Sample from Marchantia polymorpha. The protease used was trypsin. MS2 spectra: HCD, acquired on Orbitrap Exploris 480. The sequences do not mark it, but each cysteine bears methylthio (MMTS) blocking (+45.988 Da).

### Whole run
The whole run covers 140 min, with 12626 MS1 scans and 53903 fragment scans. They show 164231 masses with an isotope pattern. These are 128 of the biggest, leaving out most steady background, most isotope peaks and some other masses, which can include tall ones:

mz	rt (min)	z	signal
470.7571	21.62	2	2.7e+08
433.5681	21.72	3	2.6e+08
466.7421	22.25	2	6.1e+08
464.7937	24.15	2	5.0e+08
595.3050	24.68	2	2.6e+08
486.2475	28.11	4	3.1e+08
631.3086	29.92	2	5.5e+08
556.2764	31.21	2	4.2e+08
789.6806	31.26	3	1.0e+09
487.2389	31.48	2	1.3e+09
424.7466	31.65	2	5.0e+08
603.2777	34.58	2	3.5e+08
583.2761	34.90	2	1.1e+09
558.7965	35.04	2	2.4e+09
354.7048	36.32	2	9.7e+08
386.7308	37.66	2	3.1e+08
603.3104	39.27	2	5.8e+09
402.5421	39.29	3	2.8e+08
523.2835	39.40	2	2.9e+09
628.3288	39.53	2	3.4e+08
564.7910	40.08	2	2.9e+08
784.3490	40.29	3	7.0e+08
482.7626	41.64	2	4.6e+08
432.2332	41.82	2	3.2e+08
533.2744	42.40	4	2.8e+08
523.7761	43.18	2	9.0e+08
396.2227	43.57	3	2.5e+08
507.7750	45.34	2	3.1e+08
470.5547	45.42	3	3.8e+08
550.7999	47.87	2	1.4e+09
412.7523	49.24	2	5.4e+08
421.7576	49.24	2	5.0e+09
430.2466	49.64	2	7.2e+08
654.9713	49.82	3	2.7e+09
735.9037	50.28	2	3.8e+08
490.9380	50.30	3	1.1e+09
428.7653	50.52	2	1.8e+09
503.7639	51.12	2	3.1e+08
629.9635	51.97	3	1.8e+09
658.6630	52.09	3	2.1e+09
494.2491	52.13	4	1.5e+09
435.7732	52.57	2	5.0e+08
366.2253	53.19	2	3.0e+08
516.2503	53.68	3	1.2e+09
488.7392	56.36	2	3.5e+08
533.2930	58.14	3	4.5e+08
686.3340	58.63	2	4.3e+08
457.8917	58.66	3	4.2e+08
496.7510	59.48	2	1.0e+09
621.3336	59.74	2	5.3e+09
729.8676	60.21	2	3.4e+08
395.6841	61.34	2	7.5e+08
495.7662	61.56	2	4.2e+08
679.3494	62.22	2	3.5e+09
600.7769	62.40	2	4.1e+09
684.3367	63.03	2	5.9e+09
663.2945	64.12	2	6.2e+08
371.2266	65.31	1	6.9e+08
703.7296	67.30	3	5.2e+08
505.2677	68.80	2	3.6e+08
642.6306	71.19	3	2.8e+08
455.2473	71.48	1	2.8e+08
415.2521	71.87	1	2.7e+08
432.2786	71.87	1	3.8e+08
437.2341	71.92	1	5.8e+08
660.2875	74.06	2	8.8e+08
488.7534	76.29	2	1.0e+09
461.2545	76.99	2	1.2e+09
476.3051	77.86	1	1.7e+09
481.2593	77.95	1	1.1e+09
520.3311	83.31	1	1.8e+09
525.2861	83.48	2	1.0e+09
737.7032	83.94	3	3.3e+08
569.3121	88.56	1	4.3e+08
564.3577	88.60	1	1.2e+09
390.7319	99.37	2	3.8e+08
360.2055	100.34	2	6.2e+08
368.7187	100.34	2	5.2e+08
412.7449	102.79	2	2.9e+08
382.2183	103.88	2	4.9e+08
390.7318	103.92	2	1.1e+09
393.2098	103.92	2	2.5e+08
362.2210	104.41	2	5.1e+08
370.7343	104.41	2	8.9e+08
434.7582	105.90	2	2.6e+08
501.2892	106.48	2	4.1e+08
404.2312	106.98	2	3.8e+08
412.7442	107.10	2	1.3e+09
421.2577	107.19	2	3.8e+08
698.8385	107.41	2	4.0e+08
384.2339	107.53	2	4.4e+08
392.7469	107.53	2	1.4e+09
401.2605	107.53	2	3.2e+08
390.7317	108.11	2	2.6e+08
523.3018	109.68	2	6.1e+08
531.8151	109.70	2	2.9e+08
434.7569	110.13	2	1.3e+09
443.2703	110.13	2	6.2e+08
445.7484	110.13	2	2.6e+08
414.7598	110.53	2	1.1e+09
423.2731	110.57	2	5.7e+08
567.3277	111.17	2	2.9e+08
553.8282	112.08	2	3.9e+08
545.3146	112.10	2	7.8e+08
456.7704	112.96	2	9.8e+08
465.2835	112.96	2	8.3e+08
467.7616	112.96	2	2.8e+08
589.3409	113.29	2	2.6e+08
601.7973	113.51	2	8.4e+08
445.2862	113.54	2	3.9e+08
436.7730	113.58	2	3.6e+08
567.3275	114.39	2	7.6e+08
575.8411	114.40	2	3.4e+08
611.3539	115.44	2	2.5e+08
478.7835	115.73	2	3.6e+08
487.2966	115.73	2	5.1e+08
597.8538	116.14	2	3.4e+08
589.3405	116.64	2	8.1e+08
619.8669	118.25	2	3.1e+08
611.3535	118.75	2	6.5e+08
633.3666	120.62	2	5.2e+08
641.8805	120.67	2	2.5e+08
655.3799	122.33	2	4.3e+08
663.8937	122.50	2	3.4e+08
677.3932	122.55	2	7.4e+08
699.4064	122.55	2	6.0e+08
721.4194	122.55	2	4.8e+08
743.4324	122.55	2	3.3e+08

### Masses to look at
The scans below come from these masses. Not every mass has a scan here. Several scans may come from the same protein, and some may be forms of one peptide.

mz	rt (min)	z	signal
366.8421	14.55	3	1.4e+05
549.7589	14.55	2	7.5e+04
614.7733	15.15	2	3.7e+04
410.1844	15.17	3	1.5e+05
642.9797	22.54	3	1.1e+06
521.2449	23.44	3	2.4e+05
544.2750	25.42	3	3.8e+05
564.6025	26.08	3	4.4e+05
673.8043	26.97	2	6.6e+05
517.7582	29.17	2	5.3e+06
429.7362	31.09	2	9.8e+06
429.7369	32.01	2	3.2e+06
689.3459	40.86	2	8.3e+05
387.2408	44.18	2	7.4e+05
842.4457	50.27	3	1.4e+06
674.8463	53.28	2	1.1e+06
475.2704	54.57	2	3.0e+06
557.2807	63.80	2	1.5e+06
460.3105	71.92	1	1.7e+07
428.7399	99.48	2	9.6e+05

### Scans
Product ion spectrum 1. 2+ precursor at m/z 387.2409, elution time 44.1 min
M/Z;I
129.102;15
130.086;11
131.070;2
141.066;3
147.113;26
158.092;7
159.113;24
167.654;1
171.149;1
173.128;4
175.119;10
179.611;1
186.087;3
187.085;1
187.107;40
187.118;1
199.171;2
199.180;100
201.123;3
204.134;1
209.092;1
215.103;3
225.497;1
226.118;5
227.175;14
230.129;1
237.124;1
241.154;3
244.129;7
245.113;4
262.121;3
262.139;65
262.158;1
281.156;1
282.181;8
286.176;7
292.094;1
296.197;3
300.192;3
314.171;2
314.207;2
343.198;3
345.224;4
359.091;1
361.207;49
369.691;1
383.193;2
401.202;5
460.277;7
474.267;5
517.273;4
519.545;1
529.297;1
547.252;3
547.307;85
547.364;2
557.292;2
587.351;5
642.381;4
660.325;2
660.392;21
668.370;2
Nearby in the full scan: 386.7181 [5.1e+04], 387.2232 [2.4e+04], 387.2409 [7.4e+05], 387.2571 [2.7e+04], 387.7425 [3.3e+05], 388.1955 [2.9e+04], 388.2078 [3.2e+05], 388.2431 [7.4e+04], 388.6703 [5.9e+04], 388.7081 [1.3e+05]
Interpretation: LISVVDK (secure)
Assigned peaks: 129.10 = y1-H2O | 130.09 = y1-NH3 | 147.11 = y1 | 159.11 = internal SV-CO | 173.13 = internal IS-CO | 187.11 = internal SV | 199.18 = a2 | 201.12 = internal IS | 215.10 = internal VD | 227.18 = b2 | 244.13 = y2-H2O | 245.11 = y2-NH3 | 262.14 = y2 | 282.18 = internal ISV-H2O | 286.18 = internal SVV | 296.20 = b3-H2O | 300.19 = internal ISV | 314.17 = internal VVD | 314.21 = b3 | 343.20 = y3-H2O | 361.21 = y3 | 401.20 = internal SVVD | 460.28 = y4 | 529.30 = y5-H2O | 547.31 = y5 | 642.38 = y6-H2O | 660.39 = y6

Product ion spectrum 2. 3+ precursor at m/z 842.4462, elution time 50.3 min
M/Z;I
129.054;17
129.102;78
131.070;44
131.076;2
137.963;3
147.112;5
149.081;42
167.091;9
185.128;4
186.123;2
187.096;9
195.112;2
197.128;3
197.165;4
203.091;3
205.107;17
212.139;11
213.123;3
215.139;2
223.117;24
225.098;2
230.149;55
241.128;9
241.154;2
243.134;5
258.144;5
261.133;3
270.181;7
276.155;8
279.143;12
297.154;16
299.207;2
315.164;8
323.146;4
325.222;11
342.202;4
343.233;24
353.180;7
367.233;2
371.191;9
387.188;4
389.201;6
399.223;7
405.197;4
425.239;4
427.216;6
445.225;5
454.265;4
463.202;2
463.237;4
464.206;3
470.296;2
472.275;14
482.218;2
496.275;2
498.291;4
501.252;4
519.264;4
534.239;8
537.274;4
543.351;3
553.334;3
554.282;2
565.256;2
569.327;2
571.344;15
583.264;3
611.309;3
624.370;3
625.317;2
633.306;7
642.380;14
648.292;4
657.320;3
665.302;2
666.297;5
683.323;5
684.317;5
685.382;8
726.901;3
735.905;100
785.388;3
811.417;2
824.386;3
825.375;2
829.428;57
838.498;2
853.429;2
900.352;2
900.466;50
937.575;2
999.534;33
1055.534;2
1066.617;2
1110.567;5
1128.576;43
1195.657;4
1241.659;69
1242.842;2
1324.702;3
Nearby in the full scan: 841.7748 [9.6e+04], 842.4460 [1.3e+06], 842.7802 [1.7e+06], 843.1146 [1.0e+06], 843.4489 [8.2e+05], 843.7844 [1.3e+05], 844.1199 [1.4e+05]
Interpretation: none found

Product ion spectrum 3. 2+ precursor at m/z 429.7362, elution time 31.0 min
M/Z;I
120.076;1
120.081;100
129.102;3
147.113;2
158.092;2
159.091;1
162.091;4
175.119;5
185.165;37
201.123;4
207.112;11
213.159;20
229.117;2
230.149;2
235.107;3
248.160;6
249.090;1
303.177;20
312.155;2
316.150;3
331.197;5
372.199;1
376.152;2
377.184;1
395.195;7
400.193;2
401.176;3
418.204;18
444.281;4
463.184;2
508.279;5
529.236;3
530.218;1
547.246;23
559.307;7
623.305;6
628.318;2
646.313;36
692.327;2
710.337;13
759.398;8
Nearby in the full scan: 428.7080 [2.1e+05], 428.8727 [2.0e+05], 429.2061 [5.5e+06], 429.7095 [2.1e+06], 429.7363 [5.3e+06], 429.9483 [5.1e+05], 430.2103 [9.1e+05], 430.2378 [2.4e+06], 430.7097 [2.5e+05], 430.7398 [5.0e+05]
Interpretation: VLVADDAR (favoured)
Assigned peaks: 158.09 = y1-NH3 | 175.12 = y1 | 185.17 = a2 | 213.16 = b2 | 529.24 = y5-H2O | 530.22 = y5-NH3 | 547.25 = y5 | 646.31 = y6 | 759.40 = y7

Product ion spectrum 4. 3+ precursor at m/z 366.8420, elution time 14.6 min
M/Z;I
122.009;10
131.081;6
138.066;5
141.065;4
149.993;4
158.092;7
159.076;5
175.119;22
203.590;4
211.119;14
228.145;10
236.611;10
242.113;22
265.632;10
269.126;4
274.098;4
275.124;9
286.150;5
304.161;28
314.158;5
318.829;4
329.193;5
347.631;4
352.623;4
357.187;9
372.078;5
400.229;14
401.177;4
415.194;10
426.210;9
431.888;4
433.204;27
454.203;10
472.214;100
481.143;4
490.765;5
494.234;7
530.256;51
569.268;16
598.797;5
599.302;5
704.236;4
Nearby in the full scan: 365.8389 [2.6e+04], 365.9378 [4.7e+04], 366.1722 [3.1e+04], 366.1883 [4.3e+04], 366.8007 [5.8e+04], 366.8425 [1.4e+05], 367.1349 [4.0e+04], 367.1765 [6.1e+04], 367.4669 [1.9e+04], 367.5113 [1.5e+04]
Interpretation: AREDPPEER (secure)
Assigned peaks: 158.09 = y1-NH3 | 175.12 = y1 | 211.12 = b2-NH3 | 228.15 = b2 | 236.61 = b4++ | 265.63 = y4++ | 286.15 = y2-H2O | 304.16 = y2 | 314.16 = y5++ | 329.19 = a3 | 357.19 = b3 | 401.18 = internal RED | 415.19 = y3-H2O | 433.20 = y3 | 454.20 = b4-H2O | 472.21 = b4 | 530.26 = y4 | 569.27 = b5

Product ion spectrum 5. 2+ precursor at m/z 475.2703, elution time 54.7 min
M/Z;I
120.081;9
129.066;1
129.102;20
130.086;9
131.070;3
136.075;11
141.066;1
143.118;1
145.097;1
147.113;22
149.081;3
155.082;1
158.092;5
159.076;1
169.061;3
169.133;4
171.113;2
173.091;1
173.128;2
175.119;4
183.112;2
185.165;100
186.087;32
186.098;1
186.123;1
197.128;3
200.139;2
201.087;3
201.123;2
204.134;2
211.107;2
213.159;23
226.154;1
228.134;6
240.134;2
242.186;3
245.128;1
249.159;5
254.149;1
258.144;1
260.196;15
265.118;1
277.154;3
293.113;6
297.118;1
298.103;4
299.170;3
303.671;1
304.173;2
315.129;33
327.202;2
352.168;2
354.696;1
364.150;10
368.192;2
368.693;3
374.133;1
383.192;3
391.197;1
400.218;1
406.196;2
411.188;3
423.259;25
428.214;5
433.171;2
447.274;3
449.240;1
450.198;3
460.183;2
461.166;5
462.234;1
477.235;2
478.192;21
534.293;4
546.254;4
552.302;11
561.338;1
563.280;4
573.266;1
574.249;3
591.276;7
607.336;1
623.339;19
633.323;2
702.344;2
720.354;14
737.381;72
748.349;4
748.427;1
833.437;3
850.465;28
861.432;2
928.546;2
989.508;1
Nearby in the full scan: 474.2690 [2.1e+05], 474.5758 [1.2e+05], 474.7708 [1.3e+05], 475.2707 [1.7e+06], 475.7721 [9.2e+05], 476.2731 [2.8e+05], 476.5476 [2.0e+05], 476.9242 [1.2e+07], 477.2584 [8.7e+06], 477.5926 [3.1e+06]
Interpretation: VLNAEYLK (secure)
Assigned peaks: 129.10 = y1-H2O | 130.09 = y1-NH3 | 136.08 = imm Y | 147.11 = y1 | 158.09 = internal NA-CO | 173.09 = internal AE-CO | 185.17 = a2 | 186.09 = internal NA | 200.14 = internal LN-CO | 201.09 = internal AE | 213.16 = b2 | 228.13 = internal LN | 242.19 = y2-H2O | 249.16 = internal YL-CO | 260.20 = y2 | 265.12 = internal EY-CO | 277.15 = internal YL | 293.11 = internal EY | 297.12 = internal NAE-H2O | 299.17 = internal LNA | 315.13 = internal NAE | 327.20 = b3 | 364.15 = internal AEY | 406.20 = internal EYL | 423.26 = y3 | 428.21 = internal LNAE | 477.24 = internal AEYL | 478.19 = internal NAEY | 534.29 = y4-H2O | 552.30 = y4 | 623.34 = y5 | 720.35 = y6-NH3 | 737.38 = y6 | 833.44 = y7-NH3 | 850.47 = y7

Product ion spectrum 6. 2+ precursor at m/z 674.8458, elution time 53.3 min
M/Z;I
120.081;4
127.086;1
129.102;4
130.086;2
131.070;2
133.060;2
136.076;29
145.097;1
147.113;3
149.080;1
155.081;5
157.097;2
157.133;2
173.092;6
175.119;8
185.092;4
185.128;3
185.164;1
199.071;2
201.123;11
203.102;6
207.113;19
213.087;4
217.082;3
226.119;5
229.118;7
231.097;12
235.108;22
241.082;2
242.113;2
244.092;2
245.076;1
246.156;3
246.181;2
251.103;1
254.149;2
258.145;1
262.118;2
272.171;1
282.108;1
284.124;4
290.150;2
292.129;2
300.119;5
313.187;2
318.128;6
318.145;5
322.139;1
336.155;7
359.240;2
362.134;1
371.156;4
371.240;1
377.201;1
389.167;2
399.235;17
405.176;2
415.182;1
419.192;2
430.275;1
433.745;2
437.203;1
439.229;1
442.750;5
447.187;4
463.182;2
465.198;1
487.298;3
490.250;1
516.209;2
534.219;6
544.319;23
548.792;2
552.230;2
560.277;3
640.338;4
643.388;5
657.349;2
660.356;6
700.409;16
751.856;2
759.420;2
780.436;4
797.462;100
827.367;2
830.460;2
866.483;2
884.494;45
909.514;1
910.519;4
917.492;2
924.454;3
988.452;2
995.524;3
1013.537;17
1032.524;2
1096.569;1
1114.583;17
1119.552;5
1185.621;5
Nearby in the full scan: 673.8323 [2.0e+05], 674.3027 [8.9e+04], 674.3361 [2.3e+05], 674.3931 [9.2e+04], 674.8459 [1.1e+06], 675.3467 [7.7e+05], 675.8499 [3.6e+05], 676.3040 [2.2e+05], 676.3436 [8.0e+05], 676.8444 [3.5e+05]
Interpretation: YATESPGVGGALAR (secure)
Assigned peaks: 127.09 = internal PG-CO | 129.10 = internal GV-CO | 136.08 = imm Y | 145.10 = internal AT-CO | 155.08 = internal PG | 157.10 = internal GV | 157.13 = internal AL-CO | 173.09 = internal AT | 175.12 = y1 | 185.09 = internal SP | 185.13 = internal AL | 199.07 = internal ES-H2O | 203.10 = internal TE-CO | 207.11 = a2 | 213.09 = internal TE-H2O | 217.08 = internal ES | 231.10 = internal TE | 235.11 = b2 | 242.11 = internal SPG | 246.16 = y2 | 254.15 = internal PGV | 300.12 = internal TES-H2O | 313.19 = internal GALA | 318.13 = internal TES | 318.15 = b3-H2O | 336.16 = b3 | 359.24 = y3 | 371.16 = internal ESPG | 389.17 = internal ATES | 399.24 = y9++ | 415.18 = internal TESP | 430.28 = y4 | 433.75 = y10-H2O++ | 437.20 = a4 | 439.23 = internal PGVGGA | 442.75 = y10++ | 447.19 = b4-H2O | 465.20 = b4 | 487.30 = y5 | 534.22 = b5-H2O | 544.32 = y6 | 548.79 = y12-H2O++ | 552.23 = b5 | 643.39 = y7 | 700.41 = y8 | 780.44 = y9-NH3 | 797.46 = y9 | 866.48 = y10-H2O | 884.49 = y10 | 995.52 = y11-H2O | 1013.54 = y11 | 1096.57 = y12-H2O | 1114.58 = y12 | 1185.62 = y13
Likely also present: VESDSAVGIDEVK/2 at m/z 674.34, with 147.11 = y1 | 229.12 = b2 | 246.18 = y2 | 490.25 = y4 | 660.36 = y6 | 759.42 = y7 | 830.46 = y8 | 917.49 = y9 | 1032.52 = y10 | 1119.55 = y11

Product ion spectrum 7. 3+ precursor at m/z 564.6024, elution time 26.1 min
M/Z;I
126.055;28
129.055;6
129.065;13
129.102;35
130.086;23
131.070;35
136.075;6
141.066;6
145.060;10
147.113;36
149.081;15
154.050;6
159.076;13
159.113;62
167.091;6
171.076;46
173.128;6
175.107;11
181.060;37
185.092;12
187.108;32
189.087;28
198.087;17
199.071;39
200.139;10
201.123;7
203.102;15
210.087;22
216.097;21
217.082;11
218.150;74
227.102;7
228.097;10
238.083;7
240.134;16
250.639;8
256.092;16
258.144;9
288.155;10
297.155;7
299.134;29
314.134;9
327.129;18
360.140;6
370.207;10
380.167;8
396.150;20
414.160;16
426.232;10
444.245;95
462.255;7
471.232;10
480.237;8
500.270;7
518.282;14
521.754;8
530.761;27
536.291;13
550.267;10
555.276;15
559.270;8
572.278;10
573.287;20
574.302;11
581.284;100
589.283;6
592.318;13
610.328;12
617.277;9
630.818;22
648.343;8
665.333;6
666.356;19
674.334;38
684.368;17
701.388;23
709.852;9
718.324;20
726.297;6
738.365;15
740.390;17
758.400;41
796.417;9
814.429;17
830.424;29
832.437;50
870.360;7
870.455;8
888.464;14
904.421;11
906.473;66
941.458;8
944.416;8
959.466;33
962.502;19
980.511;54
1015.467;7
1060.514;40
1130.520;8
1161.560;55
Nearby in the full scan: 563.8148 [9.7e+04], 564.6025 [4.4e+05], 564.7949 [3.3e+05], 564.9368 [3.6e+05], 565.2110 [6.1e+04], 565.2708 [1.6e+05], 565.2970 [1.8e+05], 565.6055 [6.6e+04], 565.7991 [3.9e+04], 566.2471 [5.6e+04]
Interpretation: ESGASVTTEEKEPEAK (secure)
Assigned peaks: 129.07 = internal GA | 129.10 = y1-H2O | 130.09 = y1-NH3 | 141.07 = internal AS-H2O | 145.06 = internal SG | 147.11 = y1 | 159.08 = internal AS | 159.11 = internal SV-CO | 175.11 = internal TT-CO | 185.09 = internal TT-H2O | 187.11 = internal SV | 189.09 = a2 | 198.09 = internal SGA-H2O | 199.07 = b2-H2O | 200.14 = y2-H2O | 201.12 = y2-NH3 | 203.10 = internal TT | 216.10 = internal SGA | 217.08 = b2 | 218.15 = y2 | 227.10 = internal EP | 240.13 = internal EK-H2O | 256.09 = b3-H2O | 258.14 = internal EK | 288.16 = internal SVT | 327.13 = b4-H2O | 360.14 = internal TEE | 414.16 = b5-H2O | 426.23 = y4-H2O | 444.25 = y4 | 471.23 = y8-H2O++ | 480.24 = y8++ | 521.75 = y9-H2O++ | 530.76 = y9++ | 555.28 = y5-H2O | 572.28 = y10-H2O++ | 573.29 = y5 | 581.28 = y10++ | 630.82 = y11++ | 665.33 = y12-H2O++ | 674.33 = y12++ | 701.39 = y6 | 709.85 = y13++ | 738.37 = y14++ | 830.42 = y7 | 941.46 = y8-H2O | 959.47 = y8 | 1060.51 = y9 | 1161.56 = y10

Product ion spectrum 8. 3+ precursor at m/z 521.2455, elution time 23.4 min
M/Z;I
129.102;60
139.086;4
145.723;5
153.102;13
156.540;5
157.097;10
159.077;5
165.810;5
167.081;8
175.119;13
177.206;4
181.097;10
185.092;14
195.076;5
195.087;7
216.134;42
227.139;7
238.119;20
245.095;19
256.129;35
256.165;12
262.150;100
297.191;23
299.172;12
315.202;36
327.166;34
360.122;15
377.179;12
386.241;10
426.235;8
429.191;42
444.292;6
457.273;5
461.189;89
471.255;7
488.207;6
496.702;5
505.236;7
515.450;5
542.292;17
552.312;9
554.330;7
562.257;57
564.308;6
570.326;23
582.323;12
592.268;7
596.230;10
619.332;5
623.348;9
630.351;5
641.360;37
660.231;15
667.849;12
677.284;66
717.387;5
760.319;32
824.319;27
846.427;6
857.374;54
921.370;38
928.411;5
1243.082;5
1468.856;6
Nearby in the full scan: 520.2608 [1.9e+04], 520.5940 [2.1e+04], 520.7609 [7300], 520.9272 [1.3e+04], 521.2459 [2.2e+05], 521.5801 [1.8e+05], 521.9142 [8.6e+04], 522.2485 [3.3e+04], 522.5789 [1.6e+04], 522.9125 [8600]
Interpretation: SKVPSAAPM(ox)DGQDSR (secure)
Assigned peaks: 157.10 = internal PS-CO | 159.08 = internal SA | 167.08 = internal PS-H2O | 175.12 = y1 | 185.09 = internal PS | 216.13 = b2 | 238.12 = internal PSA-H2O | 245.10 = internal PM(ox) | 256.13 = internal PSA | 262.15 = y2 | 297.19 = b3-H2O | 315.20 = b3 | 327.17 = internal PSAA | 360.12 = internal PM(ox)D | 377.18 = y3 | 429.19 = y8-CH4SO++ | 461.19 = y8++ | 488.21 = y4-NH3 | 505.24 = y4 | 552.31 = b6-H2O | 562.26 = y5 | 570.33 = b6 | 623.35 = b7-H2O | 641.36 = b7 | 660.23 = internal PM(ox)DGQD | 677.28 = y6 | 760.32 = y7-CH4SO | 824.32 = y7 | 857.37 = y8-CH4SO | 921.37 = y8 | 928.41 = y9-CH4SO

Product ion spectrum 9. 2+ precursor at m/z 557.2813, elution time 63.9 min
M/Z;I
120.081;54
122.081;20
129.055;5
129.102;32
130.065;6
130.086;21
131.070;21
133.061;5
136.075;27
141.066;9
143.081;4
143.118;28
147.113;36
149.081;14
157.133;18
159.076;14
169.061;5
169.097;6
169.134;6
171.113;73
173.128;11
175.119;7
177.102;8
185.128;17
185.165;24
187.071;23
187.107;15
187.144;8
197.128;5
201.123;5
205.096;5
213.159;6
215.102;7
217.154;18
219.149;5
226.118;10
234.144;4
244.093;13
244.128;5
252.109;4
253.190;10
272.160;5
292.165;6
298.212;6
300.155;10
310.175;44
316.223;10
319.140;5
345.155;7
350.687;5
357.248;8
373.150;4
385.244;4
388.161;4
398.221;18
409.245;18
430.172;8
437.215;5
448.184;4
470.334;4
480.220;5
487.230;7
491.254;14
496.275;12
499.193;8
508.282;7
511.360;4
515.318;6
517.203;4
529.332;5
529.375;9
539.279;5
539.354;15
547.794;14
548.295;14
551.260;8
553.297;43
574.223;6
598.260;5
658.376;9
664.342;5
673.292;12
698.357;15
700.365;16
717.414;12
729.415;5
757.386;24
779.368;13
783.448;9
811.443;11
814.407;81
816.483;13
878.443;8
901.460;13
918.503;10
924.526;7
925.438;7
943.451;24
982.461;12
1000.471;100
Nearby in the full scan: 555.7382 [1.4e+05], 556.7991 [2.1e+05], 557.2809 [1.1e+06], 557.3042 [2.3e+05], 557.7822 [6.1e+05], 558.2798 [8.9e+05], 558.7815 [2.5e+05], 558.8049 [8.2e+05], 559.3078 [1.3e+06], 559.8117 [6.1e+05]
Interpretation: LGEGGFGSVYK (favoured); else IGEGGFGSVYK (outside chance)
Leucine and isoleucine cannot be told apart here.
Assigned peaks, taking the likeliest candidate: 120.08 = imm F | 129.10 = y1-H2O | 130.09 = y1-NH3 | 136.08 = imm Y | 143.12 = a2 | 147.11 = y1 | 159.08 = internal GE-CO | 169.06 = internal GE-H2O | 169.10 = internal SV-H2O | 171.11 = b2 | 177.10 = internal GF-CO | 187.07 = internal GE | 187.11 = internal SV | 205.10 = internal GF | 226.12 = internal GSV-H2O | 244.09 = internal GEG | 244.13 = internal GSV | 272.16 = a3 | 292.17 = y2-H2O | 300.16 = b3 | 310.18 = y2 | 319.14 = internal GGFG | 350.69 = y6++ | 409.25 = y3 | 496.28 = y4 | 553.30 = y5 | 700.37 = y6 | 757.39 = y7 | 814.41 = y8 | 925.44 = y9-H2O | 943.45 = y9 | 982.46 = y10-H2O | 1000.47 = y10

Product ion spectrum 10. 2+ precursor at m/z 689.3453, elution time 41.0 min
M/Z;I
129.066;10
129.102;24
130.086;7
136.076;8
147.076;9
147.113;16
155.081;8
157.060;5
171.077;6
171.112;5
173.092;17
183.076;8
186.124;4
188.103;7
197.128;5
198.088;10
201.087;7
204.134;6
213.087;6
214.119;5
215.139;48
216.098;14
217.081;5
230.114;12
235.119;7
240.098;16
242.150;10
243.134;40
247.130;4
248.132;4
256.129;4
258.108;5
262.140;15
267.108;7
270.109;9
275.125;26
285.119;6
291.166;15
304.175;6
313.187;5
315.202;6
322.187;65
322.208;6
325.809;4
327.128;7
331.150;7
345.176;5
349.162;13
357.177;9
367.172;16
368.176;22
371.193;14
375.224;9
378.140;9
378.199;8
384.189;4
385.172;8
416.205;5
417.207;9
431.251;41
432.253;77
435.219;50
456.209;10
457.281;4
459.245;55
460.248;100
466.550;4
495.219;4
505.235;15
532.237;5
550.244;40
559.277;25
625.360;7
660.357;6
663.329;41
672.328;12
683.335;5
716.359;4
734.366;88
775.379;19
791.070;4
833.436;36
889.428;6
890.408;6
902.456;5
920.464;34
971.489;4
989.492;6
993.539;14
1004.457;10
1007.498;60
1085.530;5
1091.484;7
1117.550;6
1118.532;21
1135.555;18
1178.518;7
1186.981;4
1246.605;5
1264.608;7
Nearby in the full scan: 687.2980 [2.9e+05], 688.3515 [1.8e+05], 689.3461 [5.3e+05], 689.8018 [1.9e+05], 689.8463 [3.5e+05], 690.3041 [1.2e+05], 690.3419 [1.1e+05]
Interpretation: IEQSSVALDGSSGK (secure)
Assigned peaks: 129.10 = y1-H2O | 130.09 = y1-NH3 | 147.11 = y1 | 171.11 = internal VA | 186.12 = y2-H2O | 188.10 = internal QS-CO | 198.09 = internal QS-H2O | 204.13 = y2 | 215.14 = a2 | 216.10 = internal QS | 230.11 = internal EQ-CO | 240.10 = internal EQ-H2O | 243.13 = b2 | 258.11 = internal EQ | 291.17 = y3 | 345.18 = internal SSVA | 357.18 = internal ALDG | 371.19 = b3 | 378.20 = y4 | 417.21 = y5-H2O | 435.22 = y5 | 532.24 = y6-H2O | 550.24 = y6 | 559.28 = y12-H2O++ | 663.33 = y7 | 716.36 = y8-H2O | 734.37 = y8 | 833.44 = y9 | 902.46 = y10-H2O | 920.46 = y10 | 989.49 = y11-H2O | 1007.50 = y11 | 1117.55 = y12-H2O | 1118.53 = y12-NH3 | 1135.56 = y12 | 1264.61 = y13

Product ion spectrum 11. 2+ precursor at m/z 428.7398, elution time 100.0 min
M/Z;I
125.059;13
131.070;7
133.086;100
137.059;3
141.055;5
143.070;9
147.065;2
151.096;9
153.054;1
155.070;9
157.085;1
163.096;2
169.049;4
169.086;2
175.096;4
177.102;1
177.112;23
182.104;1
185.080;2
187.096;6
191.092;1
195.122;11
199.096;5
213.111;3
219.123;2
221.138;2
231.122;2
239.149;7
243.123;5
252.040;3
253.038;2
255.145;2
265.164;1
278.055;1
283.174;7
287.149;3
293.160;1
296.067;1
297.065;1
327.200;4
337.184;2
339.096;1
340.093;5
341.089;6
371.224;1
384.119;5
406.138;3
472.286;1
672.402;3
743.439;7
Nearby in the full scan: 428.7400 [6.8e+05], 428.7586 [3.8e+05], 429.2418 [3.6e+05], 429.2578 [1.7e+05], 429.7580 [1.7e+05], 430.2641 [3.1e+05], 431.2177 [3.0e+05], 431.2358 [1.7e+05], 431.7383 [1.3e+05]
Interpretation: no confident match

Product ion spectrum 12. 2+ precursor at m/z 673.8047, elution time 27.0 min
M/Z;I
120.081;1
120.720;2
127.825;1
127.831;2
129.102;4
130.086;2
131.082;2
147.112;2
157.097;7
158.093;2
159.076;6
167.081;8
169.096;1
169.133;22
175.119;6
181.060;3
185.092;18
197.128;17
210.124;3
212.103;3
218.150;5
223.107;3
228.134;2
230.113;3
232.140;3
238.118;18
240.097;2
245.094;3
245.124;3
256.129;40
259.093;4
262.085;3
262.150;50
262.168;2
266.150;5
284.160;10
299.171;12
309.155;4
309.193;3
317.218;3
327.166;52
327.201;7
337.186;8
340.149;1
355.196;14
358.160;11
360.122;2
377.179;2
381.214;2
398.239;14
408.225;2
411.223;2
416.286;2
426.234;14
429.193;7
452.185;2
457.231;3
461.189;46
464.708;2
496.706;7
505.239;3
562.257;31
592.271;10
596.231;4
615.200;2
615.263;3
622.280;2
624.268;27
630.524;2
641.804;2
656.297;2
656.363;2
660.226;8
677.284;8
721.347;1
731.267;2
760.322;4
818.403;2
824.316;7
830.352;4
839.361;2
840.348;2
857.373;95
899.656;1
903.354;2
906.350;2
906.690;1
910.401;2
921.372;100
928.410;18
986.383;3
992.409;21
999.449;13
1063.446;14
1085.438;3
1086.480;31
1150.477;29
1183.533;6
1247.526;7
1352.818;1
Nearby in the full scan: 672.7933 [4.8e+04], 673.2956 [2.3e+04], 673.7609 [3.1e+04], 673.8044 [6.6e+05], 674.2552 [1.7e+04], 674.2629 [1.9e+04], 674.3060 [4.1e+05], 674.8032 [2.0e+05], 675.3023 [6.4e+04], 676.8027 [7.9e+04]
Relative to scan 8, this peptide measures about 215.12 Da lighter. Shared peaks include that scan's y2, y3, y4, y5, y6, y7, y8 and y8++. Moved by the same mass: that scan's b6 to 355.20 (b4 here), b7 to 426.23 (b5 here).
Interpretation: VPSAAPM(ox)DGQDSR (secure)
Assigned peaks: 131.08 = internal SA-CO | 157.10 = internal PS-CO | 158.09 = y1-NH3 | 159.08 = internal SA | 167.08 = internal PS-H2O | 169.10 = internal AP | 169.13 = a2 | 175.12 = y1 | 185.09 = internal PS | 197.13 = b2 | 212.10 = internal SAA-H2O | 230.11 = internal SAA | 238.12 = internal PSA-H2O | 245.09 = internal PM(ox) | 245.12 = y2-NH3 | 256.13 = internal PSA | 262.15 = y2 | 266.15 = b3-H2O | 284.16 = b3 | 327.17 = internal PSAA | 327.20 = a4 | 337.19 = b4-H2O | 355.20 = b4 | 360.12 = internal PM(ox)D | 377.18 = y3 | 398.24 = a5 | 408.23 = b5-H2O | 426.23 = b5 | 429.19 = y8-CH4SO++ | 452.19 = y8-H2O++ | 461.19 = y8++ | 464.71 = y9-CH4SO++ | 496.71 = y9++ | 505.24 = y4 | 562.26 = y5 | 592.27 = y12-CH4SO++ | 615.26 = y12-H2O++ | 624.27 = y12++ | 641.80 = precursor-CH4SO++ | 660.23 = internal PM(ox)DGQD | 677.28 = y6 | 721.35 = b8-CH4SO | 760.32 = y7-CH4SO | 824.32 = y7 | 857.37 = y8-CH4SO | 903.35 = y8-H2O | 921.37 = y8 | 928.41 = y9-CH4SO | 992.41 = y9 | 999.45 = y10-CH4SO | 1063.45 = y10 | 1086.48 = y11-CH4SO | 1150.48 = y11 | 1183.53 = y12-CH4SO | 1247.53 = y12

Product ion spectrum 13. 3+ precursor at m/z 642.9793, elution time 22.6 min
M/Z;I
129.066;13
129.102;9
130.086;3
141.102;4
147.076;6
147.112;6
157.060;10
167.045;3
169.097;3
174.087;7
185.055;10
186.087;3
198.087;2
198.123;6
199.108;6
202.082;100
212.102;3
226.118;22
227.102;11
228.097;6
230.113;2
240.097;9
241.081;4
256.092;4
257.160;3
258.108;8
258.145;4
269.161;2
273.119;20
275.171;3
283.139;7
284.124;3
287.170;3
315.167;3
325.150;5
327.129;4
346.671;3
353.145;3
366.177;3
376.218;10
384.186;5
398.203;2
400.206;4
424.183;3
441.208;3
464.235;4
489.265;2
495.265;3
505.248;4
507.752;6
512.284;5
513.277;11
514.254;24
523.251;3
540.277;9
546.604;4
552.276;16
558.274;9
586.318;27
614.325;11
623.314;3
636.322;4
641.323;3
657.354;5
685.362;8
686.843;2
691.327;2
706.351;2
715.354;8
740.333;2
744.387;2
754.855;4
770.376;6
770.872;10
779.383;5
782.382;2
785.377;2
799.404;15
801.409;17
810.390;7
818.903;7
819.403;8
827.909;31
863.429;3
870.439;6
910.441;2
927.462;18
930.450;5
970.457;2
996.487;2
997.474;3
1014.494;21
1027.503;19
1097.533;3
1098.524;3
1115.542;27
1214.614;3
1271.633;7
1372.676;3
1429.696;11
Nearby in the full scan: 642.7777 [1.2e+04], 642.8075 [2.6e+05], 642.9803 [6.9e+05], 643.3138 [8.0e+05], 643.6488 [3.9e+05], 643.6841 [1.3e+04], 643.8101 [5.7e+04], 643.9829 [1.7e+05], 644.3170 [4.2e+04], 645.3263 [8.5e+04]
Interpretation: SNAPQGTGVTSGANATHTQK (secure)
Assigned peaks: 129.07 = internal GA | 129.10 = y1-H2O | 130.09 = y1-NH3 | 141.10 = internal AP-CO | 147.11 = y1 | 169.10 = internal AP | 174.09 = a2 | 185.06 = b2-NH3 | 186.09 = internal NA | 198.12 = internal PQ-CO | 202.08 = b2 | 212.10 = internal TQ-H2O | 226.12 = internal PQ | 230.11 = internal TQ | 256.09 = b3-NH3 | 257.16 = y2-H2O | 258.15 = y2-NH3 | 273.12 = b3 | 275.17 = y2 | 283.14 = internal NAP | 315.17 = internal GTGV | 353.15 = b4-NH3 | 376.22 = y3 | 384.19 = internal PQGT | 400.21 = y7++ | 441.21 = internal PQGTG | 464.24 = y9++ | 495.27 = y4-H2O | 507.75 = y10++ | 513.28 = y4 | 540.28 = internal PQGTGV | 552.28 = y17+++ | 558.27 = y11++ | 614.33 = y5 | 636.32 = y13++ | 685.36 = y6 | 686.84 = y14++ | 706.35 = y15-H2O++ | 715.35 = y15++ | 770.38 = y16-H2O++ | 770.87 = y16-NH3++ | 779.38 = y16++ | 782.38 = y7-NH3 | 799.40 = y7 | 818.90 = y17-H2O++ | 819.40 = y17-NH3++ | 827.91 = y17++ | 863.43 = y18++ | 870.44 = y8 | 910.44 = y9-NH3 | 927.46 = y9 | 996.49 = y10-H2O | 997.47 = y10-NH3 | 1014.49 = y10 | 1097.53 = y11-H2O | 1098.52 = y11-NH3 | 1115.54 = y11 | 1214.61 = y12 | 1271.63 = y13 | 1372.68 = y14 | 1429.70 = y15
Likely also present: EQPEGSAPPSTGK/2 at m/z 642.81, with 258.11 = b2 | 489.27 = y5 | 586.32 = y6 | 657.35 = y7 | 744.39 = y8 | 801.41 = y9 | 930.45 = y10 | 1027.50 = y11

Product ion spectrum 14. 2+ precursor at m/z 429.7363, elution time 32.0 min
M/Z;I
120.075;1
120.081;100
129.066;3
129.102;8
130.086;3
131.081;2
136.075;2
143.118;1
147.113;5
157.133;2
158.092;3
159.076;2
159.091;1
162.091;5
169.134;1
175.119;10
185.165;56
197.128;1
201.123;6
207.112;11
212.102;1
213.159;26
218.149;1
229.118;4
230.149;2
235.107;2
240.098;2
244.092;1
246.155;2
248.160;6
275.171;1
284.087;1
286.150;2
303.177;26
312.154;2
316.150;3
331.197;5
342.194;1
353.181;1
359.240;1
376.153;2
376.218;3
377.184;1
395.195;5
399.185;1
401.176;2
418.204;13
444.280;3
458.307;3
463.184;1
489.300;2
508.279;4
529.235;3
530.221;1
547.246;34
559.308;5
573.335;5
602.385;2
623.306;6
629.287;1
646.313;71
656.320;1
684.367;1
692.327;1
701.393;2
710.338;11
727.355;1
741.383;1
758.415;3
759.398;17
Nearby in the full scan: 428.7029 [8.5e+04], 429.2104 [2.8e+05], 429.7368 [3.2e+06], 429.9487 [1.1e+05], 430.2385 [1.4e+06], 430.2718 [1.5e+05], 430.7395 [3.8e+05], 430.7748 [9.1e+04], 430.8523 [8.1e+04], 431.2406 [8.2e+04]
Interpretation: VLVADDAR (probable)
Assigned peaks: 158.09 = y1-NH3 | 175.12 = y1 | 185.17 = a2 | 213.16 = b2 | 246.16 = y2 | 529.24 = y5-H2O | 530.22 = y5-NH3 | 547.25 = y5 | 629.29 = y6-NH3 | 646.31 = y6 | 741.38 = y7-H2O | 759.40 = y7
Likely also present: TGQDVLAR/2 at m/z 430.23, with 159.08 = b2 | 359.24 = y3 | 458.31 = y4 | 573.34 = y5 | 701.39 = y6 | 758.42 = y7

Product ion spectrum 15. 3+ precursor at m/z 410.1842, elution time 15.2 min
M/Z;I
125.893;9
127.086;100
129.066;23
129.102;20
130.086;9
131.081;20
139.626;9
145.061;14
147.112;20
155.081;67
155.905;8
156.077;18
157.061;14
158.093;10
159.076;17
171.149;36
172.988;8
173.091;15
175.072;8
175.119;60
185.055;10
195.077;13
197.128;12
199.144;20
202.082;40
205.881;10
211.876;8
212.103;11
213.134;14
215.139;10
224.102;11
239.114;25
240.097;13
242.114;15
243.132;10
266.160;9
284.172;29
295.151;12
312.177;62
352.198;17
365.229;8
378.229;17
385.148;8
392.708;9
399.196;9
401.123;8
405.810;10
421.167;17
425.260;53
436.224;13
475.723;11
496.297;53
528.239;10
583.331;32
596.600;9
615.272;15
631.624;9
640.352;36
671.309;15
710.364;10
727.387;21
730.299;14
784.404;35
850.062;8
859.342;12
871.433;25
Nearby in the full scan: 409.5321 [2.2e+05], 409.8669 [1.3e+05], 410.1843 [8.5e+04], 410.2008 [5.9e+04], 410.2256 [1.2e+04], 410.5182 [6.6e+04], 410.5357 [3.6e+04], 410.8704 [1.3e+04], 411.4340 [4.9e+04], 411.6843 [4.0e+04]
Interpretation: QQLEDSEDHK (probable)
Assigned peaks: 129.10 = y1-H2O | 130.09 = y1-NH3 | 147.11 = y1 | 239.11 = b2-H2O | 240.10 = b2-NH3 | 266.16 = y2-H2O | 284.17 = y2 | 352.20 = b3-H2O | 399.20 = y3 | 421.17 = y7-H2O++ | 528.24 = y4 | 615.27 = y5 | 730.30 = y6 | 859.34 = y7
Likely also present: GPSNSGSGSALHR/3 at m/z 409.53, with 155.08 = b2 | 175.12 = y1 | 242.11 = b3 | 312.18 = y2 | 425.26 = y3 | 496.30 = y4 | 583.33 = y5 | 640.35 = y6 | 727.39 = y7 | 784.40 = y8 | 871.43 = y9

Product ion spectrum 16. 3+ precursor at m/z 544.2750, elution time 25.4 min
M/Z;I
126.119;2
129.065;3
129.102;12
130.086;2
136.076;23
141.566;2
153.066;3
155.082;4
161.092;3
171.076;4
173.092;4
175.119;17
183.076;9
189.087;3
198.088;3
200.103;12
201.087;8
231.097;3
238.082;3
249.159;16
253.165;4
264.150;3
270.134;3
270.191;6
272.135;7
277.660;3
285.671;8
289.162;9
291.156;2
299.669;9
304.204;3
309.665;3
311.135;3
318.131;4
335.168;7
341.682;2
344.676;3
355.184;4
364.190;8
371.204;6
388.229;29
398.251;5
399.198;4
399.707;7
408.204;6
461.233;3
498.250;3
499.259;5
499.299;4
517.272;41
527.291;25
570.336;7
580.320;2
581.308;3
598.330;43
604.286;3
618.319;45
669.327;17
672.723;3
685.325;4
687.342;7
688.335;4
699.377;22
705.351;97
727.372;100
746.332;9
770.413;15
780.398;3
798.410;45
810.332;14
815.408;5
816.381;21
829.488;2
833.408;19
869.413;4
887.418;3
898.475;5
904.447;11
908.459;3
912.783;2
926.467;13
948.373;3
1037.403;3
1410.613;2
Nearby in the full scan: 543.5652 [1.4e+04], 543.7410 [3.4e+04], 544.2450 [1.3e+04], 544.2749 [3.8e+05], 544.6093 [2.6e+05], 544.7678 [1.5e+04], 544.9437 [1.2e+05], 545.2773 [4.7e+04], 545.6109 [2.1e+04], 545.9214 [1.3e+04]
Interpretation: LRQEAEAQSTEVNR (secure)
Assigned peaks: 161.09 = internal ST-CO | 171.08 = internal ST-H2O | 173.09 = internal EA-CO | 175.12 = y1 | 183.08 = internal EA-H2O | 189.09 = internal ST | 200.10 = internal AQ | 201.09 = internal EA | 231.10 = internal TE | 253.17 = b2-NH3 | 264.15 = b4++ | 270.19 = b2 | 272.14 = y2-NH3 | 289.16 = y2 | 291.16 = b5-NH3++ | 299.67 = b5++ | 309.67 = y5++ | 318.13 = internal STE | 355.18 = b6-H2O++ | 364.19 = b6++ | 371.20 = y3-NH3 | 388.23 = y3 | 398.25 = b3 | 399.71 = b7++ | 408.20 = y7-H2O++ | 498.25 = b9-H2O++ | 499.26 = y4-H2O | 499.30 = a4 | 517.27 = y4 | 527.29 = b4 | 570.34 = a5 | 580.32 = b5-H2O | 581.31 = b5-NH3 | 598.33 = b5 | 618.32 = y5 | 687.34 = y6-H2O | 699.38 = a6 | 705.35 = y6 | 727.37 = b6 | 770.41 = a7 | 780.40 = b7-H2O | 798.41 = b7 | 816.38 = y7-NH3 | 833.41 = y7 | 887.42 = y8-NH3 | 898.48 = a8 | 904.45 = y8 | 908.46 = b8-H2O | 926.47 = b8

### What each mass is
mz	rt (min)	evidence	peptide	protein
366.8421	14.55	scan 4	AREDPPEER	CHD3-type chromatin-remodeling factor PICKLE (A0A176WQC4)
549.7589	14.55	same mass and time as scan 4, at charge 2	AREDPPEER	CHD3-type chromatin-remodeling factor PICKLE (A0A176WQC4)
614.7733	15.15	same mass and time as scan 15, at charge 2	QQLEDSEDHK	CHD3-type chromatin-remodeling factor PICKLE (A0A176WQC4)
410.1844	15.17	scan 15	QQLEDSEDHK	CHD3-type chromatin-remodeling factor PICKLE (A0A176WQC4)
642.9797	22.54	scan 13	SNAPQGTGVTSGANATHTQK	SH3 domain-containing protein (A0AAF6C106)
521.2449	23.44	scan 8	SKVPSAAPM(ox)DGQDSR	CHD3-type chromatin-remodeling factor PICKLE (A0A176WQC4)
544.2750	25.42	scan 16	LRQEAEAQSTEVNR	SH3 domain-containing protein (A0AAF6C106)
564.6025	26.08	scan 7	ESGASVTTEEKEPEAK	Peptidase M50 domain-containing protein (A0A176VKU4)
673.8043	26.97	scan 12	VPSAAPM(ox)DGQDSR	CHD3-type chromatin-remodeling factor PICKLE (A0A176WQC4)
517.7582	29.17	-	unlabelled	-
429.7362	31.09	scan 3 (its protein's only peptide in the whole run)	VLVADDAR (uncertain)	Cytochrome P450 (A0A176VY05), if the peptide is right (rests on one peptide)
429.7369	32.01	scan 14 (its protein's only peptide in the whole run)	VLVADDAR	Cytochrome P450 (A0A176VY05) (rests on one peptide)
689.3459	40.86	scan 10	IEQSSVALDGSSGK	CHD3-type chromatin-remodeling factor PICKLE (A0A176WQC4)
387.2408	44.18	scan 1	LISVVDK	Protein kinase domain-containing protein (A0A176W392)
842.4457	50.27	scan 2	unlabelled	-
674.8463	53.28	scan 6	YATESPGVGGALAR	SH3 domain-containing protein (A0AAF6C106)
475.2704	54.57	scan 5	VLNAEYLK	CHD3-type chromatin-remodeling factor PICKLE (A0A176WQC4)
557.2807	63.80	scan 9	LGEGGFGSVYK (I or L uncertain)	Protein kinase domain-containing protein (A0A176W392)
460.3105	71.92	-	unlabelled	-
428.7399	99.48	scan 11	unlabelled	-

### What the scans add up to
- Scans 1 and 9: 2 peptides of Protein kinase domain-containing protein (AXG93_3857s1070, A0A176W392). These scans cover residues 436-446 and 657-663 of its 771 residues.
- Scans 4, 5, 8, 10, 12 and 15: 6 peptides of CHD3-type chromatin-remodeling factor PICKLE (AXG93_3104s1030, A0A176WQC4). These scans cover residues 1141-1150, 1213-1221, 1473-1480, 1500-1514 and 1734-1747 of its 1766 residues.
- Scans 6, 13 and 16: 3 peptides of SH3 domain-containing protein (Mp_7g18190, A0AAF6C106). These scans cover residues 93-106, 159-172 and 294-313 of its 383 residues.